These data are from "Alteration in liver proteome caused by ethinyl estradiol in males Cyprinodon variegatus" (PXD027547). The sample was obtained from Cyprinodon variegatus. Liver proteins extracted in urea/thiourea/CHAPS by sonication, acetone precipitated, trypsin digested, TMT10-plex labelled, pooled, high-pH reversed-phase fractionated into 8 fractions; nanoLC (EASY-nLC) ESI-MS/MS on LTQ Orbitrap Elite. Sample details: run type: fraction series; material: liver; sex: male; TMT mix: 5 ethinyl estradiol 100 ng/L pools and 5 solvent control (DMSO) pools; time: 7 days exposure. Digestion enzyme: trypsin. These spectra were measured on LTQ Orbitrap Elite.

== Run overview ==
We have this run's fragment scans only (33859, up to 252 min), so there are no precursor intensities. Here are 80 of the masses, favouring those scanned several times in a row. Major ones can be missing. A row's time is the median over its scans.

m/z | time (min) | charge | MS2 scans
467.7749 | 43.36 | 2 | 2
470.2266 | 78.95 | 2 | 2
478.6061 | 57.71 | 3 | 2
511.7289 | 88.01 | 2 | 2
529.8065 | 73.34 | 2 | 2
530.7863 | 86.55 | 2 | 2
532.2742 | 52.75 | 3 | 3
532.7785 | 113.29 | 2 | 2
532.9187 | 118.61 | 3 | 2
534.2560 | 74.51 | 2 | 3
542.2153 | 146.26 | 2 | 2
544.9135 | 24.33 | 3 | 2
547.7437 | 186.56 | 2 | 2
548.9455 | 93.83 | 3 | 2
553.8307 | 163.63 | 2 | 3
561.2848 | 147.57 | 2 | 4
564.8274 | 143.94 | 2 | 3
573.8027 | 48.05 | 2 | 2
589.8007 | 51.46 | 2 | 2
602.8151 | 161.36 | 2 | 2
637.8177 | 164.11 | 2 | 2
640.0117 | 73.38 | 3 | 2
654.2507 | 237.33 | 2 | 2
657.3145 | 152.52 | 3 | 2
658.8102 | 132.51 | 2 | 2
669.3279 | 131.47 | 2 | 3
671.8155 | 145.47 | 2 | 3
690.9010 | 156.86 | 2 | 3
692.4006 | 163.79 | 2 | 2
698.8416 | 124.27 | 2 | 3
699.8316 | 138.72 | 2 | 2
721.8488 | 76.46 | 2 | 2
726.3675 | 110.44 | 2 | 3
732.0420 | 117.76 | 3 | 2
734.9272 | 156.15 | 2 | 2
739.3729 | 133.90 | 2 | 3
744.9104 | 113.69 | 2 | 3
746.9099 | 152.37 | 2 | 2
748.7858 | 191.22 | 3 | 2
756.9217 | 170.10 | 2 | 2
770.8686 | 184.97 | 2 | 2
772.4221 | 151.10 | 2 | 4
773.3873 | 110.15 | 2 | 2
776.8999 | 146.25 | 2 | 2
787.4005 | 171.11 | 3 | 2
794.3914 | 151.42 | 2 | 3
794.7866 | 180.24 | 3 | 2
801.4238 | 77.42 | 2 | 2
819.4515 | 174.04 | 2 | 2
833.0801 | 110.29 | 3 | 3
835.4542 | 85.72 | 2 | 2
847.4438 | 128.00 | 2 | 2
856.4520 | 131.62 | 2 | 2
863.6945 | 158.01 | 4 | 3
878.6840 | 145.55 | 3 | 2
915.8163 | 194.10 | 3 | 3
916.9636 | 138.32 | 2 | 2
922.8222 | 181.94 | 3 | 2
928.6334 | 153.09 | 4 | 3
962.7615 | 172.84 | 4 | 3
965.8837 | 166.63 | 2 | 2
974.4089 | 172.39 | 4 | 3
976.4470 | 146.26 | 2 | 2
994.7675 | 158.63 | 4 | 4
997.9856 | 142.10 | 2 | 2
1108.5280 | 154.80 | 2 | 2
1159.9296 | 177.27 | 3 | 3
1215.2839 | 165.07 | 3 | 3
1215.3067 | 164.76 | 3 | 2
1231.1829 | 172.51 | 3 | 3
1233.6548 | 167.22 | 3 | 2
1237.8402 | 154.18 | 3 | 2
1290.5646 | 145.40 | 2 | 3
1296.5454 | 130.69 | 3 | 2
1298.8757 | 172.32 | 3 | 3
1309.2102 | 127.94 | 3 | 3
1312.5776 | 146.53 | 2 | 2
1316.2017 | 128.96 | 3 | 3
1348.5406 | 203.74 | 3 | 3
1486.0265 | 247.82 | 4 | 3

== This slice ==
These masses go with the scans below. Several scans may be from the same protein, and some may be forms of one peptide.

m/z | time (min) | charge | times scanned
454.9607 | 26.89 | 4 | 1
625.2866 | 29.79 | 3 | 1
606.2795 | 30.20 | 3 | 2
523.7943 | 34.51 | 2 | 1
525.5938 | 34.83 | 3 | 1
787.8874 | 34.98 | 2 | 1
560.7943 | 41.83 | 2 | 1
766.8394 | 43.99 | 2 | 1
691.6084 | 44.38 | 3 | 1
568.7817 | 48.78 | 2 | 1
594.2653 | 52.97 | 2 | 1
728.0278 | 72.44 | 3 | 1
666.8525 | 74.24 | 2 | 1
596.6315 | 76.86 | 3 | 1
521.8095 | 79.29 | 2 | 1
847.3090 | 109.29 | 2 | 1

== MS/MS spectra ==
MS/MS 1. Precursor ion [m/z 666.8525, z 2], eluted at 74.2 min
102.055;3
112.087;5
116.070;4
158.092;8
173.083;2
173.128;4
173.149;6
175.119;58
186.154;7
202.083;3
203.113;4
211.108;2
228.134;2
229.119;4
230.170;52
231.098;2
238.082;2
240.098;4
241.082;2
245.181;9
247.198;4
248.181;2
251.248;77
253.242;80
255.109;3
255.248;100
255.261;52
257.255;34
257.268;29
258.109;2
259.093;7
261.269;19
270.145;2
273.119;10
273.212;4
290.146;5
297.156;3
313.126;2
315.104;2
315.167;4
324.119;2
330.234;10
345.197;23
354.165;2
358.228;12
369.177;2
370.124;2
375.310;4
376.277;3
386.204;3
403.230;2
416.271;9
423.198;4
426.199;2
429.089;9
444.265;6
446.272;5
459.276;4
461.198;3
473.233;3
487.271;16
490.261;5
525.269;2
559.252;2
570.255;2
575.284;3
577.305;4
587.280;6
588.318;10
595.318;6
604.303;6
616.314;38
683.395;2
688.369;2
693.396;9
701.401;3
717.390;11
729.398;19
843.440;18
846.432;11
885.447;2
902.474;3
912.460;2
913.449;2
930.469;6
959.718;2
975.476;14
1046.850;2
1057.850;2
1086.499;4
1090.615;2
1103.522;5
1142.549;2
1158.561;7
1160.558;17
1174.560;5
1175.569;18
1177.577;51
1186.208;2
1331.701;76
Matched peaks:
ion	m/z
y1	175.119
whole tag	230.170
b3	616.314
b4	729.398
b5	843.440
b2	487.271
y8	975.476
b1	358.228
y7	846.432
y6	717.390
a3	588.318
a1	330.234
y2-17	273.119
y1-17	158.092
y5	604.303
y5-17	587.280
b6	930.469
y2	290.146
y4	490.261
R-17 immonium	112.087
a2	459.276
internal-LNS	315.167
E immonium	102.055
a4	701.401
a6	902.474
y4-17	473.233
y3-17	386.204
internal-LNS-18	297.156
b6-17	913.449
y3	403.230
b6-18	912.460
Peptide: [+229.1629]-QEELNSLDR
ID confidence: 0.99
From: Triokinase/FMN cyclase (A0A3Q2CTX9)

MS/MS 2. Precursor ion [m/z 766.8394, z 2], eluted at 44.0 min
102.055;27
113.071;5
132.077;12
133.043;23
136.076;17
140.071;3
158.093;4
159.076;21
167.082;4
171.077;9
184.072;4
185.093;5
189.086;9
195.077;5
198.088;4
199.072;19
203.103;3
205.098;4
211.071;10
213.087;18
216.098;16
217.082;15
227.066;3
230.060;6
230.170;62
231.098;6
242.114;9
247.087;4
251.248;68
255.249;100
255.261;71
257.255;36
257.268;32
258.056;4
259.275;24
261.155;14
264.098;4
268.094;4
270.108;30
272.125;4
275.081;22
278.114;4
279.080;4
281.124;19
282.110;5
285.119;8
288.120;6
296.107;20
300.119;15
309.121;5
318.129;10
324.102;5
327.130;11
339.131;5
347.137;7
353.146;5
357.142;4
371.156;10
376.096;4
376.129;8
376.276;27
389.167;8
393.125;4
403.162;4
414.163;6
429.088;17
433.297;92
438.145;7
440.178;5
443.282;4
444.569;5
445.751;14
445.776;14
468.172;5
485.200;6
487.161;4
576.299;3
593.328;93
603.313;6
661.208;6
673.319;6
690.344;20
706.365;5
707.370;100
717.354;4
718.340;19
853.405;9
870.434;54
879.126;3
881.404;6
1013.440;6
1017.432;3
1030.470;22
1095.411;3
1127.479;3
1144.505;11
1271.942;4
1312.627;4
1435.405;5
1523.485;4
Matched peaks:
ion	m/z
y4	707.370
y3	593.328
y2	433.297
whole tag	230.170
y5	870.434
b3-18	270.108
E immonium	102.055
y1	376.276
C(cam) immonium	133.043
y6	1030.470
b2	159.076
y4-17	690.344
Y immonium	136.076
internal-SET-18	300.119
y7	1144.505
internal-SET	318.129
b4-18	371.156
y5-17	853.405
internal-TNC[+57.0215]	376.129
b4	389.167
internal-NC[+57.0215]Y	438.145
b5-18	485.200
y6-17	1013.440
b3	288.120
y3-17	576.299
y7-17	1127.479
Peptide: ASETNC[+57.0215]YNC[+57.0215]GK[+229.1629]
ID confidence: 0.99
From: CCHC-type zinc finger, nucleic acid binding protein a (A0A3Q2GIR4)

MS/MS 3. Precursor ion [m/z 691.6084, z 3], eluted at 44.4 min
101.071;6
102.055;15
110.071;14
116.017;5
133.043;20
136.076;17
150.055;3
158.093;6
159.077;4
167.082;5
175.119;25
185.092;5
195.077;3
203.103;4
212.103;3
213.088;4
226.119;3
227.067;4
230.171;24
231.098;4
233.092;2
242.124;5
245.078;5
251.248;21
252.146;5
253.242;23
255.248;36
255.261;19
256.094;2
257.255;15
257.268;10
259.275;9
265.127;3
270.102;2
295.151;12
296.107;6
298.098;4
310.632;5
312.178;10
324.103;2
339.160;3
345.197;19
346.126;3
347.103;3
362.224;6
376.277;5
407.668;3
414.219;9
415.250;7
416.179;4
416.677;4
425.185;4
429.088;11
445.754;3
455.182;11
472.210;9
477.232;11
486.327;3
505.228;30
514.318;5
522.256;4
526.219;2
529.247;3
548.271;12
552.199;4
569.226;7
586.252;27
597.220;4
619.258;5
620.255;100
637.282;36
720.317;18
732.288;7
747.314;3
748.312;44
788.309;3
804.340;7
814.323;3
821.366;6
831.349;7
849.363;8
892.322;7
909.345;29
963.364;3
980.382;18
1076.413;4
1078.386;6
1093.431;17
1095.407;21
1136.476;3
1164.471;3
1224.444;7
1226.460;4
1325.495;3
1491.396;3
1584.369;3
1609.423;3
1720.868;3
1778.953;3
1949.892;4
Matched peaks:
ion	m/z
b3	620.255
b4	748.312
b2	505.228
y6	909.345
y4	586.252
y1	175.119
whole tag	230.171
y8	1095.407
C(cam) immonium	133.043
b1	345.197
a4	720.317
y7	980.382
Y immonium	136.076
b7	1093.431
E immonium	102.055
H immonium	110.071
y2-17	295.151
a2	477.232
y2	312.178
y3	472.210
b5	849.363
y4-17	569.226
y5-17	732.288
b5-18	831.349
y6-17	892.322
y9	1224.444
internal-C[+57.0215]Y-28	296.107
Q immonium	101.071
y8-17	1078.386
y1-17	158.093
a5	821.366
internal-ED	245.078
internal-ED-18	227.067
internal-TE	231.098
internal-C[+57.0215]H	298.098
internal-TE-28	203.103
b7-17	1076.413
internal-TE-18	213.088
y7-17	963.364
y10	1325.495
a8	1136.476
internal-DAC[+57.0215]	347.103
b8	1164.471
internal-TED	346.126
internal-C[+57.0215]H-28	270.102
internal-C[+57.0215]Y	324.103
Peptide: [+229.1629]-DC[+57.0215]DQTEDAC[+57.0215]YNC[+57.0215]HR
ID confidence: 0.99
From: CCHC-type zinc finger, nucleic acid binding protein a (A0A3Q2GIR4)

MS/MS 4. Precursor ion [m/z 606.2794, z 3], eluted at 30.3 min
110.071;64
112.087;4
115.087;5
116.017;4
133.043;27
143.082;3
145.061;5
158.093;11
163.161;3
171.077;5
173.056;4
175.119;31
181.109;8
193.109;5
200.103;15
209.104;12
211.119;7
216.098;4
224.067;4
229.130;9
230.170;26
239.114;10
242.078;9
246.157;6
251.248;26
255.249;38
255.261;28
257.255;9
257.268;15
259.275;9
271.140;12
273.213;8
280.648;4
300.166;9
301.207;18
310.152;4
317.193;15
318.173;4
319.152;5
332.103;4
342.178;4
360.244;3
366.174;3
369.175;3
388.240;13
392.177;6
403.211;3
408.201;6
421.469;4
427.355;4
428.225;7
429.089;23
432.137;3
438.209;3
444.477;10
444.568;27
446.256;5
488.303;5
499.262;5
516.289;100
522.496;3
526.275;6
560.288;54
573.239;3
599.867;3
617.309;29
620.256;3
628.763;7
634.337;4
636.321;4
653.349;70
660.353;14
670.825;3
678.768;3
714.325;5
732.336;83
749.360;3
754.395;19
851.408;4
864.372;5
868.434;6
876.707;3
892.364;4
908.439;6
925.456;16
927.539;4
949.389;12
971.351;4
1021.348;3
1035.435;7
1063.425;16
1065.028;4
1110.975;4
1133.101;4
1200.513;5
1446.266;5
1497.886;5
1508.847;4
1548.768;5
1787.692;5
Matched peaks:
ion	m/z
y5	516.289
b6	732.336
y6	653.349
H immonium	110.071
b4	560.288
y1	175.119
b5	617.309
C(cam) immonium	133.043
whole tag	230.170
y7	754.395
b1	301.207
y9	925.456
b9	1063.425
y3	317.193
internal-AQ	200.103
b2	388.240
internal-HA	209.104
internal-AQA	271.140
b8	949.389
y1-17	158.093
internal-TH	239.114
y2-17	229.130
y3-17	300.166
a1	273.213
internal-HA-28	181.109
y4-17	428.225
internal-TH-28	211.119
a9	1035.435
y2	246.157
y8	868.434
y9-17	908.439
internal-HAQA	408.201
internal-SG	145.061
a7	864.372
y5-17	499.262
b6-18	714.325
internal-AA-28	115.087
y11	1200.513
y8-17	851.408
y6-17	636.321
internal-C[+57.0215]GN	332.103
internal-GD	173.056
b7	892.364
internal-AQAA	342.178
internal-THA	310.152
R-17 immonium	112.087
internal-NT	216.098
internal-AA	143.082
a2	360.244
internal-THAQ	438.209
Peptide: [+229.1629]-ASGDGDC[+57.0215]GNTHAQAAR
ID confidence: 0.99
From: Triokinase/FMN cyclase (A0A3Q2CTX9)

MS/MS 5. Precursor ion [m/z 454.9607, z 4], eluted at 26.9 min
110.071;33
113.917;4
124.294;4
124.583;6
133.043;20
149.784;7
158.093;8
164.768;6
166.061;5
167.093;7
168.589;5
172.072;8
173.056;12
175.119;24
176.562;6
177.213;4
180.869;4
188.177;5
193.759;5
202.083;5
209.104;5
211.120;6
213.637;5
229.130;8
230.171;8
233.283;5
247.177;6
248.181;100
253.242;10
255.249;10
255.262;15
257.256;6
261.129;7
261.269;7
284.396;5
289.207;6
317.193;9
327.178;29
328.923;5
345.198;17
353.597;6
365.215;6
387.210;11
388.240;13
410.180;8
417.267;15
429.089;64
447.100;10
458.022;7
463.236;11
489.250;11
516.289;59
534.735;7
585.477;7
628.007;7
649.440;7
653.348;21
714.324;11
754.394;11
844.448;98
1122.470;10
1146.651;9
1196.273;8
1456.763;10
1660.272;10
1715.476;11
The same neutral mass as scan 4, in a different charge state, but 3 min earlier. Shared peaks include that scan's b2, y1, y3, y5, y6 and y7.
Matched peaks:
ion	m/z
y5	516.289
H immonium	110.071
y6(2+)	327.178
y1	175.119
y6	653.348
C(cam) immonium	133.043
a3	417.267
b2	388.240
b6-18	714.324
y9(2+)	463.236
y7	754.394
y3	317.193
internal-GNTH	410.180
y2-17	229.130
whole tag	230.171
y1-17	158.093
y10-17(2+)	534.735
Peptide: [+229.1629]-ASGDGDC[+57.0215]GNTHAQAAR
ID confidence: 0.90
From: Triokinase/FMN cyclase (A0A3Q2CTX9)

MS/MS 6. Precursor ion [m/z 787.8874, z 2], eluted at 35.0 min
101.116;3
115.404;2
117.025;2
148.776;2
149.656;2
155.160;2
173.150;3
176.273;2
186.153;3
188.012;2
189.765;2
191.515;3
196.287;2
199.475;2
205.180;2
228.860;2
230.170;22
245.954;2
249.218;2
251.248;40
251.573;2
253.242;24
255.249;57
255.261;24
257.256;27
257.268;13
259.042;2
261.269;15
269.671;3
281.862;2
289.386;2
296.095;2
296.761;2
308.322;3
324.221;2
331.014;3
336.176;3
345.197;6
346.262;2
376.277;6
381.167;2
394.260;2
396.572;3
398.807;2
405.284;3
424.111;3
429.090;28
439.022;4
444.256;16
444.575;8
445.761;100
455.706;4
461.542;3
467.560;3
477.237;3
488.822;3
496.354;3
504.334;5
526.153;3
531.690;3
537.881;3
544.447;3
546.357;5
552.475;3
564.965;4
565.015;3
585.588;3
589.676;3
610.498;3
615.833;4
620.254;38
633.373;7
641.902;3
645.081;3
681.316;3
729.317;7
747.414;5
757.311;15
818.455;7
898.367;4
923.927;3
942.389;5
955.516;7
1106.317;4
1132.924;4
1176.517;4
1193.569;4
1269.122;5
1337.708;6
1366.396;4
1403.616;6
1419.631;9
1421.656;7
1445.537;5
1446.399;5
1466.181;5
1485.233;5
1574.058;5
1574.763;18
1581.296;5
Matched peaks:
ion	m/z
b3	620.254
whole tag	230.170
prec	1574.763
b4	757.311
a4	729.317
y5	818.455
y6	955.516
y3	633.373
b1	345.197
y1	376.277
b6	942.389
y4	747.414
y2	504.334
a2	477.237
Peptide: [+229.1629]-DC[+57.0215]DHANEQK[+229.1629]
ID confidence: 0.90
From: CCHC-type zinc finger, nucleic acid binding protein a (A0A3Q2GIR4)

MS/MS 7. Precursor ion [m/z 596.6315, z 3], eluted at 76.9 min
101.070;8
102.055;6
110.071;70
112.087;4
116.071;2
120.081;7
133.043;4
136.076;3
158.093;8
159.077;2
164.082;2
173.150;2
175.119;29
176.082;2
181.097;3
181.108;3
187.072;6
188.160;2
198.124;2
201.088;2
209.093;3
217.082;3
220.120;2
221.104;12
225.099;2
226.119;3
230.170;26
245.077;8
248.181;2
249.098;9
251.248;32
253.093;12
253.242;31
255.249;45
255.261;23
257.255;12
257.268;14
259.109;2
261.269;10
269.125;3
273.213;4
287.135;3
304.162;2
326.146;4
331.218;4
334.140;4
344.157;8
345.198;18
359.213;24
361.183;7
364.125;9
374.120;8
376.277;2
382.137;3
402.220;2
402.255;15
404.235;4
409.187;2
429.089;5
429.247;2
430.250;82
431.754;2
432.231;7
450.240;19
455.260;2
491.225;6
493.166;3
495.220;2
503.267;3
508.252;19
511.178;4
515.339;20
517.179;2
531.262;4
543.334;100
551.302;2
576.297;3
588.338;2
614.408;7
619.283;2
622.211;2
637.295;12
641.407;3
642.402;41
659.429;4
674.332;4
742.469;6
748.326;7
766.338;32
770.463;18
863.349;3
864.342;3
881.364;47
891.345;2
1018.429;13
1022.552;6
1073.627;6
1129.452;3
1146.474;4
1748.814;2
Matched peaks:
ion	m/z
b3	543.334
b2	430.250
H immonium	110.071
y7	881.364
b4	642.402
y6	766.338
y1	175.119
whole tag	230.170
b1	359.213
a3	515.339
y4	508.252
b5	770.463
a2	402.255
y8	1018.429
internal-HD	253.093
y5	637.295
internal-HDE-18	364.125
internal-DE	245.077
y1-17	158.093
internal-DEE	374.120
y3-17	344.157
Q immonium	101.070
a4	614.408
y3	361.183
F immonium	120.081
y6-18	748.326
y4-17	491.225
E immonium	102.055
a5	742.469
b7	1022.552
internal-GE	187.072
y9	1146.474
a1	331.218
R-17 immonium	112.087
internal-EFG	334.140
internal-HDEE	511.178
internal-DE-28	217.082
b8(2+)	576.297
y9-17	1129.452
b7-17(2+)	503.267
y7-18	863.349
y7-17	864.342
y3(2+)	181.097
internal-HDE	382.137
y2-17	287.135
internal-GE-28	159.077
y5-18	619.283
internal-HD-28	225.099
y2	304.162
Peptide: [+229.1629]-EALVQHDEEFGER
ID confidence: 0.99
From: a variant or close relative of Cytochrome P450 2K1-like (A0A3Q2CXR2)

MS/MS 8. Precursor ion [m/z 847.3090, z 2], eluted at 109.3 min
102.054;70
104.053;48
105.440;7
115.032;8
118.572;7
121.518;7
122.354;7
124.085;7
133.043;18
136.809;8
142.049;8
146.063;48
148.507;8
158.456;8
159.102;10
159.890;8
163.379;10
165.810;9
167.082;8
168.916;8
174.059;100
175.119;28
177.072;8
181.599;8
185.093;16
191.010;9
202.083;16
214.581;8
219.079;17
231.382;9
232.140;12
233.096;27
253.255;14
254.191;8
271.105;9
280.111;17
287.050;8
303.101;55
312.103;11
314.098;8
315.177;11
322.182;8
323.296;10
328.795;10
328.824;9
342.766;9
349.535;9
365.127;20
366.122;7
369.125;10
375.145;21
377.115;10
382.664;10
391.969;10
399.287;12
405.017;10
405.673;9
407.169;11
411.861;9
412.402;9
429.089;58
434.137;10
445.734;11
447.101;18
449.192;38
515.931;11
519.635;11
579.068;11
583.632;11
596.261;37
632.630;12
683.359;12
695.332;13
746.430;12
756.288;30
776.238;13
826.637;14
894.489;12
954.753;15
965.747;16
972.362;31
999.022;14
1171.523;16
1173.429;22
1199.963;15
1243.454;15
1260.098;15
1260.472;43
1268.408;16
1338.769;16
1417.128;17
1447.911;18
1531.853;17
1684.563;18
Matched peaks:
ion	m/z
b1	174.059
E immonium	102.054
b2	303.101
a1	146.063
M immonium	104.053
y11	1260.472
y4	449.192
y5	596.261
y8	972.362
y6	756.288
y1	175.119
y10	1173.429
y3-17	375.145
internal-C[+57.0215]FG	365.127
C(cam) immonium	133.043
y11-17	1243.454
y2	232.140
internal-SEC[+57.0215]	377.115
b3	434.137
Peptide: [+42.0106]-MEMSSNSEC[+57.0215]FGC[+57.0215]GR
ID confidence: 0.99
From: CCHC-type zinc finger, nucleic acid binding protein a (A0A3Q2GIR4)

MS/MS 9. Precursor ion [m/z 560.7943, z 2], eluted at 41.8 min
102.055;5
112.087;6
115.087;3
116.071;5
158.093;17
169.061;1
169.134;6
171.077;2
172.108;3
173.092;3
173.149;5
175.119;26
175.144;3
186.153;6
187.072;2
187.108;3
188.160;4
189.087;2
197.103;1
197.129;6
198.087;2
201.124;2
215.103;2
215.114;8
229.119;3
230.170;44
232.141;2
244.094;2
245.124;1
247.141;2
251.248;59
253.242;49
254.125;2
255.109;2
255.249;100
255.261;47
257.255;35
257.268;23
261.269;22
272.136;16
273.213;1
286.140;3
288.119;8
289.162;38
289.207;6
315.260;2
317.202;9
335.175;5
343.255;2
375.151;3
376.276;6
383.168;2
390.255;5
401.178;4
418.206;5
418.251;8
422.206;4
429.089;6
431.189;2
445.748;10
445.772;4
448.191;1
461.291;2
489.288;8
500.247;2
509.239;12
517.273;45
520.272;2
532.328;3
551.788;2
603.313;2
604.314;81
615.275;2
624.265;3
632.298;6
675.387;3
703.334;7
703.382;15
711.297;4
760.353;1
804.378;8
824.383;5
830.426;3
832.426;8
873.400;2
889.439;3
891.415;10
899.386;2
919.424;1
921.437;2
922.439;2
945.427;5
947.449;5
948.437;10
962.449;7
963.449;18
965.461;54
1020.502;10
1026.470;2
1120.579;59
Matched peaks:
ion	m/z
b4	604.314
prec	1120.579
y5	517.273
whole tag	230.170
y3	289.162
y1	175.119
y1-17	158.093
y3-17	272.136
b5	703.382
b1	317.202
b2	418.251
b3	489.288
internal-TAD	288.119
b6	832.426
y2-17	215.114
y8	804.378
y7	703.334
R-17 immonium	112.087
a1	289.207
y6	632.298
a2	390.255
y4	418.206
E immonium	102.055
y4-17	401.178
a5	675.387
b7	889.439
internal-ADV	286.140
y2	232.141
a3	461.291
y6-17	615.275
y5-17	500.247
prec-18(2+)	551.788
internal-EGG	244.094
Peptide: [+229.1629]-STADVEGGR
ID confidence: 0.99
From: Dipeptidyl peptidase 3 (A0A3Q2E713)

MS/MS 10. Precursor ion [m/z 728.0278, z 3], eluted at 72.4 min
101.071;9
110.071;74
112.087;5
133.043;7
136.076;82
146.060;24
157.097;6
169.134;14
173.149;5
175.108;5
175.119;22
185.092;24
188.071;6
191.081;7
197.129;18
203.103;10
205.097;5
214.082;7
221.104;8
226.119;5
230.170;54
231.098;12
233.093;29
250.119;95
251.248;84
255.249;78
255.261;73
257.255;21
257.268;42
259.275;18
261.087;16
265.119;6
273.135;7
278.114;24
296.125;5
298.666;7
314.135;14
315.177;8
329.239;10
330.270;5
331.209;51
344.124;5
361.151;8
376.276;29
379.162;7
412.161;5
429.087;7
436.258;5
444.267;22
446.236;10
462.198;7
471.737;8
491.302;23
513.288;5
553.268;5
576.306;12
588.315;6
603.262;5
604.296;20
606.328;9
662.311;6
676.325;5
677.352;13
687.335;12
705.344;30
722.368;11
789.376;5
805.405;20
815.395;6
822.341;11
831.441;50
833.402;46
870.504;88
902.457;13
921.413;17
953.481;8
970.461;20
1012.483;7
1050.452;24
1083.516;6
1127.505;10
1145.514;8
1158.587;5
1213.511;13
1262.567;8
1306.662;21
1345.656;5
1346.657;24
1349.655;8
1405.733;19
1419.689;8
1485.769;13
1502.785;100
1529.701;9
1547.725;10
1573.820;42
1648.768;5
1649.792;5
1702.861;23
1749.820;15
Matched peaks:
ion	m/z
y11	1502.785
a2	250.119
Y immonium	136.076
whole tag	230.170
y5	831.441
y12	1573.820
y1	376.276
b2	278.114
y13	1702.861
y2	491.302
y9	1306.662
y10	1405.733
b2-17	261.087
y14(2+)	902.457
y11-17	1485.769
y3	606.328
Q immonium	101.071
b3-18	361.151
b3	379.162
b4-18	462.198
y8(2+)	588.315
R-17 immonium	112.087
b12(2+)	676.325
y8-17	1158.587
Peptide: NYTTEAPVMSTRPQDDK[+229.1629]
ID confidence: 0.99
From: Triokinase/FMN cyclase (A0A3Q2CTX9)

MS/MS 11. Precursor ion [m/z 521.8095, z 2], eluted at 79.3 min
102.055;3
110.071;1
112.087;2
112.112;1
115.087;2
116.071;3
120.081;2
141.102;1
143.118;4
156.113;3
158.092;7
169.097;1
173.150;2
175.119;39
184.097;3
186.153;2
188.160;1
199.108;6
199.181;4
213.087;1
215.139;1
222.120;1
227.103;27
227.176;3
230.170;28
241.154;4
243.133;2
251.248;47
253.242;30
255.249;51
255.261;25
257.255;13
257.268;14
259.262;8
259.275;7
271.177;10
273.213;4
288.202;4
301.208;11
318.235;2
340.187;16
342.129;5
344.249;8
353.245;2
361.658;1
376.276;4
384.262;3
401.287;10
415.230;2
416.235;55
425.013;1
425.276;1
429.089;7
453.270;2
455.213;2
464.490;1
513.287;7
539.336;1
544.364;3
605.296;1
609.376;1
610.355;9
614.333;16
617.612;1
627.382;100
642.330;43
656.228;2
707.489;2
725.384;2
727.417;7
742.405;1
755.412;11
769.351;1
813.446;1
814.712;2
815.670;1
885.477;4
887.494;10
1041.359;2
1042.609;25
Matched peaks:
ion	m/z
y5	627.382
b2	416.235
b4	642.330
y1	175.119
whole tag	230.170
internal-PE	227.103
prec	1042.609
a4	614.333
internal-PEI	340.187
b5	755.412
b1	301.208
y2-17	271.177
y3	401.287
y5-17	610.355
y1-17	158.092
b3	513.287
a5	727.417
internal-PE-28	199.108
internal-DPE	342.129
a1	273.213
y2	288.202
internal-IL-28	199.181
E immonium	102.055
y3-17	384.262
internal-IL	227.176
internal-PEIL	453.270
y6-17	725.384
internal-EI	243.133
internal-DPEI	455.213
R-17 immonium	112.087
y5-18	609.376
internal-DP	213.087
y6	742.405
internal-EI-28	215.139
Peptide: [+229.1629]-ADPEILR
ID confidence: 0.99
From: Triokinase/FMN cyclase (A0A3Q2CTX9)

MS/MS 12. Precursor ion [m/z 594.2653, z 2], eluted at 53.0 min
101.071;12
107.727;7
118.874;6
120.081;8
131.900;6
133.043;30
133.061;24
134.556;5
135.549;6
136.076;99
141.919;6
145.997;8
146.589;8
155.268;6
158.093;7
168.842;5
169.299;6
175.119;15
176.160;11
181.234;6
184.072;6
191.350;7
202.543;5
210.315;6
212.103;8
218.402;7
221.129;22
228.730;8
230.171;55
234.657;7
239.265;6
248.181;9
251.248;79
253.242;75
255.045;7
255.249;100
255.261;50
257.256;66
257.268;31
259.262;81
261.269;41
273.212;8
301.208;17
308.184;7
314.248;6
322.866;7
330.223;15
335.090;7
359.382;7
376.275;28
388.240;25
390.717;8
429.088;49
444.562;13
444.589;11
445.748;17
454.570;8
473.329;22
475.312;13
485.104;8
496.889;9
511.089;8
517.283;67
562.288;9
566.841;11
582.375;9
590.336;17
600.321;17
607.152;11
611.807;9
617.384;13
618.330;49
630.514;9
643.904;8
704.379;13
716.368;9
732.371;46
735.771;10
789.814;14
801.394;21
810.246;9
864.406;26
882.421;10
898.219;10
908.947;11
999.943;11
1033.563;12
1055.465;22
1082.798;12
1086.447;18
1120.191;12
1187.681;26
Matched peaks:
ion	m/z
Y immonium	136.076
b3	517.283
whole tag	230.171
b4	618.330
b5	732.371
C(cam) immonium	133.043
b2	388.240
y1	133.061
b7	1055.465
a4	590.336
b4-18	600.321
b1	301.208
a5	704.379
a1	273.212
Peptide: [+229.1629]-ASETNC[+57.0215]YN
ID confidence: 0.98
From: CCHC-type zinc finger, nucleic acid binding protein a (A0A3Q2GIR4)

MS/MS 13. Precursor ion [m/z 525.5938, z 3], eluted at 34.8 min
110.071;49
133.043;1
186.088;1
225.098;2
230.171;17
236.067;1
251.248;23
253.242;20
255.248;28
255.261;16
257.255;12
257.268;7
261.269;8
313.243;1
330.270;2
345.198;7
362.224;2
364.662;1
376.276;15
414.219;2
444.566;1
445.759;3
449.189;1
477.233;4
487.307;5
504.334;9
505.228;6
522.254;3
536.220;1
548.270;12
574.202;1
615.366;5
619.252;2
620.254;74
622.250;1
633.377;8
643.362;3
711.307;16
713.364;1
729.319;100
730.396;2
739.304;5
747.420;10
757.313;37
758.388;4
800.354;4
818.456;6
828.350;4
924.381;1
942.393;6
The same neutral mass as scan 6, at another charge and at about the same time. Shared peaks include that scan's b3, b4, b6, y1, y2, y3, y4 and y5.
Matched peaks:
ion	m/z
a4	729.319
b3	620.254
H immonium	110.071
b4	757.313
whole tag	230.171
y1	376.276
y4	747.420
y2	504.334
y3	633.377
b1	345.198
b2	505.228
y5	818.456
b6	942.393
y2-17	487.307
b4-18	739.304
y3-18	615.366
b5	828.350
a2	477.233
a5	800.354
y4-17	730.396
b6-18	924.381
b7(2+)	536.220
internal-AN	186.088
C(cam) immonium	133.043
Peptide: [+229.1629]-DC[+57.0215]DHANEQK[+229.1629]
ID confidence: 0.99
From: CCHC-type zinc finger, nucleic acid binding protein a (A0A3Q2GIR4)

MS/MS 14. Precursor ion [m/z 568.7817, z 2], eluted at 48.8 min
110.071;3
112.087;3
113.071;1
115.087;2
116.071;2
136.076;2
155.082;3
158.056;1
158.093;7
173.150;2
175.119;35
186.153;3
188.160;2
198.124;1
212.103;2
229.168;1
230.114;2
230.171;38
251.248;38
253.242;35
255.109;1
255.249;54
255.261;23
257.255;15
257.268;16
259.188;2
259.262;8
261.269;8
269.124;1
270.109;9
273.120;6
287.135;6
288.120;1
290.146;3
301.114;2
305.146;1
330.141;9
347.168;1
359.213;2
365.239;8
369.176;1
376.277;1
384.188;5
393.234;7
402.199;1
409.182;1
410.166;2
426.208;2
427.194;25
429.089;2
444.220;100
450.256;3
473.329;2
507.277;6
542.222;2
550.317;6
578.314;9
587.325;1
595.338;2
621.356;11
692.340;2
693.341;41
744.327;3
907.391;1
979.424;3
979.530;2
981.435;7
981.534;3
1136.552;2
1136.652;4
Matched peaks:
ion	m/z
y4	444.220
b5	693.341
whole tag	230.171
y1	175.119
y4-17	427.194
b4	578.314
internal-DPG	270.109
y3-17	330.141
a1	365.239
b1	393.234
y1-17	158.093
b3	507.277
a4	550.317
y2-17	273.120
internal-PG	155.082
R-17 immonium	112.087
y2	290.146
b2	450.256
y8	744.327
Y immonium	136.076
prec	1136.552
internal-GGAD	301.114
y4-18	426.208
y5-17	542.222
y3	347.168
Peptide: [+229.1629]-YGGADPGDR
ID confidence: 0.99
From: Triokinase/FMN cyclase (A0A3Q2CTX9)

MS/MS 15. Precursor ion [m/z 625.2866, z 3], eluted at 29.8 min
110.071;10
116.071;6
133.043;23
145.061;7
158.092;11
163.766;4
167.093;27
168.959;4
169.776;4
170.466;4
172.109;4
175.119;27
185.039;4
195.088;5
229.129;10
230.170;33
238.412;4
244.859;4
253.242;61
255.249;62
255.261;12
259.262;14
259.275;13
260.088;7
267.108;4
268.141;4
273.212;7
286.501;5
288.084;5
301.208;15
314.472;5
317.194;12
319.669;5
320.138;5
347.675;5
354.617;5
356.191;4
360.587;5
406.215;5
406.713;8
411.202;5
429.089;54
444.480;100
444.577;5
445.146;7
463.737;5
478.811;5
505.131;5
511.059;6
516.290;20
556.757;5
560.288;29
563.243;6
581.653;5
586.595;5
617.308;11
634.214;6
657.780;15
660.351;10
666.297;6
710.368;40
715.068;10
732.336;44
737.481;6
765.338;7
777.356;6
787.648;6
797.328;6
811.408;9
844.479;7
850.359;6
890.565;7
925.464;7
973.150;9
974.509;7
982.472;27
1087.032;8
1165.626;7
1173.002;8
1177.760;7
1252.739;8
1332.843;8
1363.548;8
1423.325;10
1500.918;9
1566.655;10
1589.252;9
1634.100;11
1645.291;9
Relative to scan 4, the neutral mass is about 57.02 Da heavier. Recurring here: scan 4's b1, b4, b5, b6, y1, y3 and y5. Moved by the same mass: scan 4's y6 to 710.368, y7 to 811.408, y8 to 925.464, y9 to 982.472.
Matched peaks:
ion	m/z
b6	732.336
y6	710.368
whole tag	230.170
b4	560.288
y1	175.119
y9	982.472
C(cam) immonium	133.043
y5	516.290
b1	301.208
y12(2+)	657.780
y3	317.194
y1-17	158.092
b5	617.308
H immonium	110.071
y2-17	229.129
y7	811.408
internal-SGD	260.088
a1	273.212
y8	925.464
b15(2+)	850.359
y10-17(2+)	563.243
y7(2+)	406.215
internal-DGD	288.084
Peptide: [+229.1629]-ASGDGDC[+57.0215]GNTH[+57.0215]AQAAR
ID confidence: 0.90
From: Triokinase/FMN cyclase (A0A3Q2CTX9)

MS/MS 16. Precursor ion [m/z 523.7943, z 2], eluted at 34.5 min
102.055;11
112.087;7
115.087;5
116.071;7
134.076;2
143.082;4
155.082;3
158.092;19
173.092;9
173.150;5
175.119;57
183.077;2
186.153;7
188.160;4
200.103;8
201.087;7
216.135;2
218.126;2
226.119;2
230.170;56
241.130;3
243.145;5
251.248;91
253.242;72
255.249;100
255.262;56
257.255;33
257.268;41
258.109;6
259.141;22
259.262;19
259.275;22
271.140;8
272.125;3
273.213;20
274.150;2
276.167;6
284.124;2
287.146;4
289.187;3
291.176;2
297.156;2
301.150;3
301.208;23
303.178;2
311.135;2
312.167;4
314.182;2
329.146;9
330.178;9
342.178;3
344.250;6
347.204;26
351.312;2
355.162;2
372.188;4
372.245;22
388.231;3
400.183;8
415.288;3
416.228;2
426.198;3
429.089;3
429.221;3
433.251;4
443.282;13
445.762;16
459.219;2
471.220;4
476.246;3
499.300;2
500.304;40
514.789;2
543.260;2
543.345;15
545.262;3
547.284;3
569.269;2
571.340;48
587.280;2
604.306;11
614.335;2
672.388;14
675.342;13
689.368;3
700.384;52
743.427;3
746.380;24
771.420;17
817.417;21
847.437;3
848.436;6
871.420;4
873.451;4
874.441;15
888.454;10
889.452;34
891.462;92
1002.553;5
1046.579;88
Matched peaks:
ion	m/z
prec	1046.579
y1	175.119
whole tag	230.170
b6	700.384
b5	571.340
b4	500.304
y3	347.204
y8	746.380
b1	301.208
b2	372.245
y2-17	259.141
a1	273.213
y1-17	158.092
b7	771.420
a5	543.345
a6	672.388
y7	675.342
b3	443.282
y6	604.306
E immonium	102.055
y3-17	330.178
internal-AGAE	329.146
internal-AAG	200.103
internal-AAGA	271.140
R-17 immonium	112.087
a2	344.250
internal-GAE	258.109
y2	276.167
y4	476.246
y5	547.284
a3	415.288
internal-AEA	272.125
a7	743.427
y4-17	459.219
prec-18(2+)	514.789
y6-17	587.280
Peptide: [+229.1629]-AAAGAEATR
ID confidence: 0.99
From: Triokinase/FMN cyclase (A0A3Q2CTX9)

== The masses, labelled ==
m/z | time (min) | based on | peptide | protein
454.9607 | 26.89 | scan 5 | [+229.1629]-ASGDGDC[+57.0215]GNTHAQAAR | Triokinase/FMN cyclase (A0A3Q2CTX9)
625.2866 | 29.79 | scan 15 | [+229.1629]-ASGDGDC[+57.0215]GNTH[+57.0215]AQAAR | Triokinase/FMN cyclase (A0A3Q2CTX9)
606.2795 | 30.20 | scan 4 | [+229.1629]-ASGDGDC[+57.0215]GNTHAQAAR | Triokinase/FMN cyclase (A0A3Q2CTX9)
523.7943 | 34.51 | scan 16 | [+229.1629]-AAAGAEATR | Triokinase/FMN cyclase (A0A3Q2CTX9)
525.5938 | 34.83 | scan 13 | [+229.1629]-DC[+57.0215]DHANEQK[+229.1629] | CCHC-type zinc finger, nucleic acid binding protein a (A0A3Q2GIR4)
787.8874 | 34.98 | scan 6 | [+229.1629]-DC[+57.0215]DHANEQK[+229.1629] | CCHC-type zinc finger, nucleic acid binding protein a (A0A3Q2GIR4)
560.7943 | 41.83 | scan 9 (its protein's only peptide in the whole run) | [+229.1629]-STADVEGGR | Dipeptidyl peptidase 3 (A0A3Q2E713) (rests on one peptide)
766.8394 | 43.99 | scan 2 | ASETNC[+57.0215]YNC[+57.0215]GK[+229.1629] | CCHC-type zinc finger, nucleic acid binding protein a (A0A3Q2GIR4)
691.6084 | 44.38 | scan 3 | [+229.1629]-DC[+57.0215]DQTEDAC[+57.0215]YNC[+57.0215]HR | CCHC-type zinc finger, nucleic acid binding protein a (A0A3Q2GIR4)
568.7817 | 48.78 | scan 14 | [+229.1629]-YGGADPGDR | Triokinase/FMN cyclase (A0A3Q2CTX9)
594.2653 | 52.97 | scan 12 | [+229.1629]-ASETNC[+57.0215]YN | CCHC-type zinc finger, nucleic acid binding protein a (A0A3Q2GIR4)
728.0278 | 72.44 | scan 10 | NYTTEAPVMSTRPQDDK[+229.1629] | Triokinase/FMN cyclase (A0A3Q2CTX9)
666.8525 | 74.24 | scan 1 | [+229.1629]-QEELNSLDR | Triokinase/FMN cyclase (A0A3Q2CTX9)
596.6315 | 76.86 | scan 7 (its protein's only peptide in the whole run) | [+229.1629]-EALVQHDEEFGER | a variant or close relative of Cytochrome P450 2K1-like (A0A3Q2CXR2) (rests on one peptide)
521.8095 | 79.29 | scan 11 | [+229.1629]-ADPEILR | Triokinase/FMN cyclase (A0A3Q2CTX9)
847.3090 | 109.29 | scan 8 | [+42.0106]-MEMSSNSEC[+57.0215]FGC[+57.0215]GR | CCHC-type zinc finger, nucleic acid binding protein a (A0A3Q2GIR4)

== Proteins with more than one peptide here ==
- Scans 1, 4, 5, 10, 11, 14, 15 and 16: 6 peptides of Triokinase/FMN cyclase (A0A3Q2CTX9). These scans cover residues 249-255, 278-294, 319-343, 396-404 and 439-447 of its 489 residues.
- Scans 2, 3, 6, 8, 12 and 13: 5 peptides of CCHC-type zinc finger, nucleic acid binding protein a (A0A3Q2GIR4). These scans cover residues 1-14, 55-68, 99-107 and 142-152 of its 166 residues.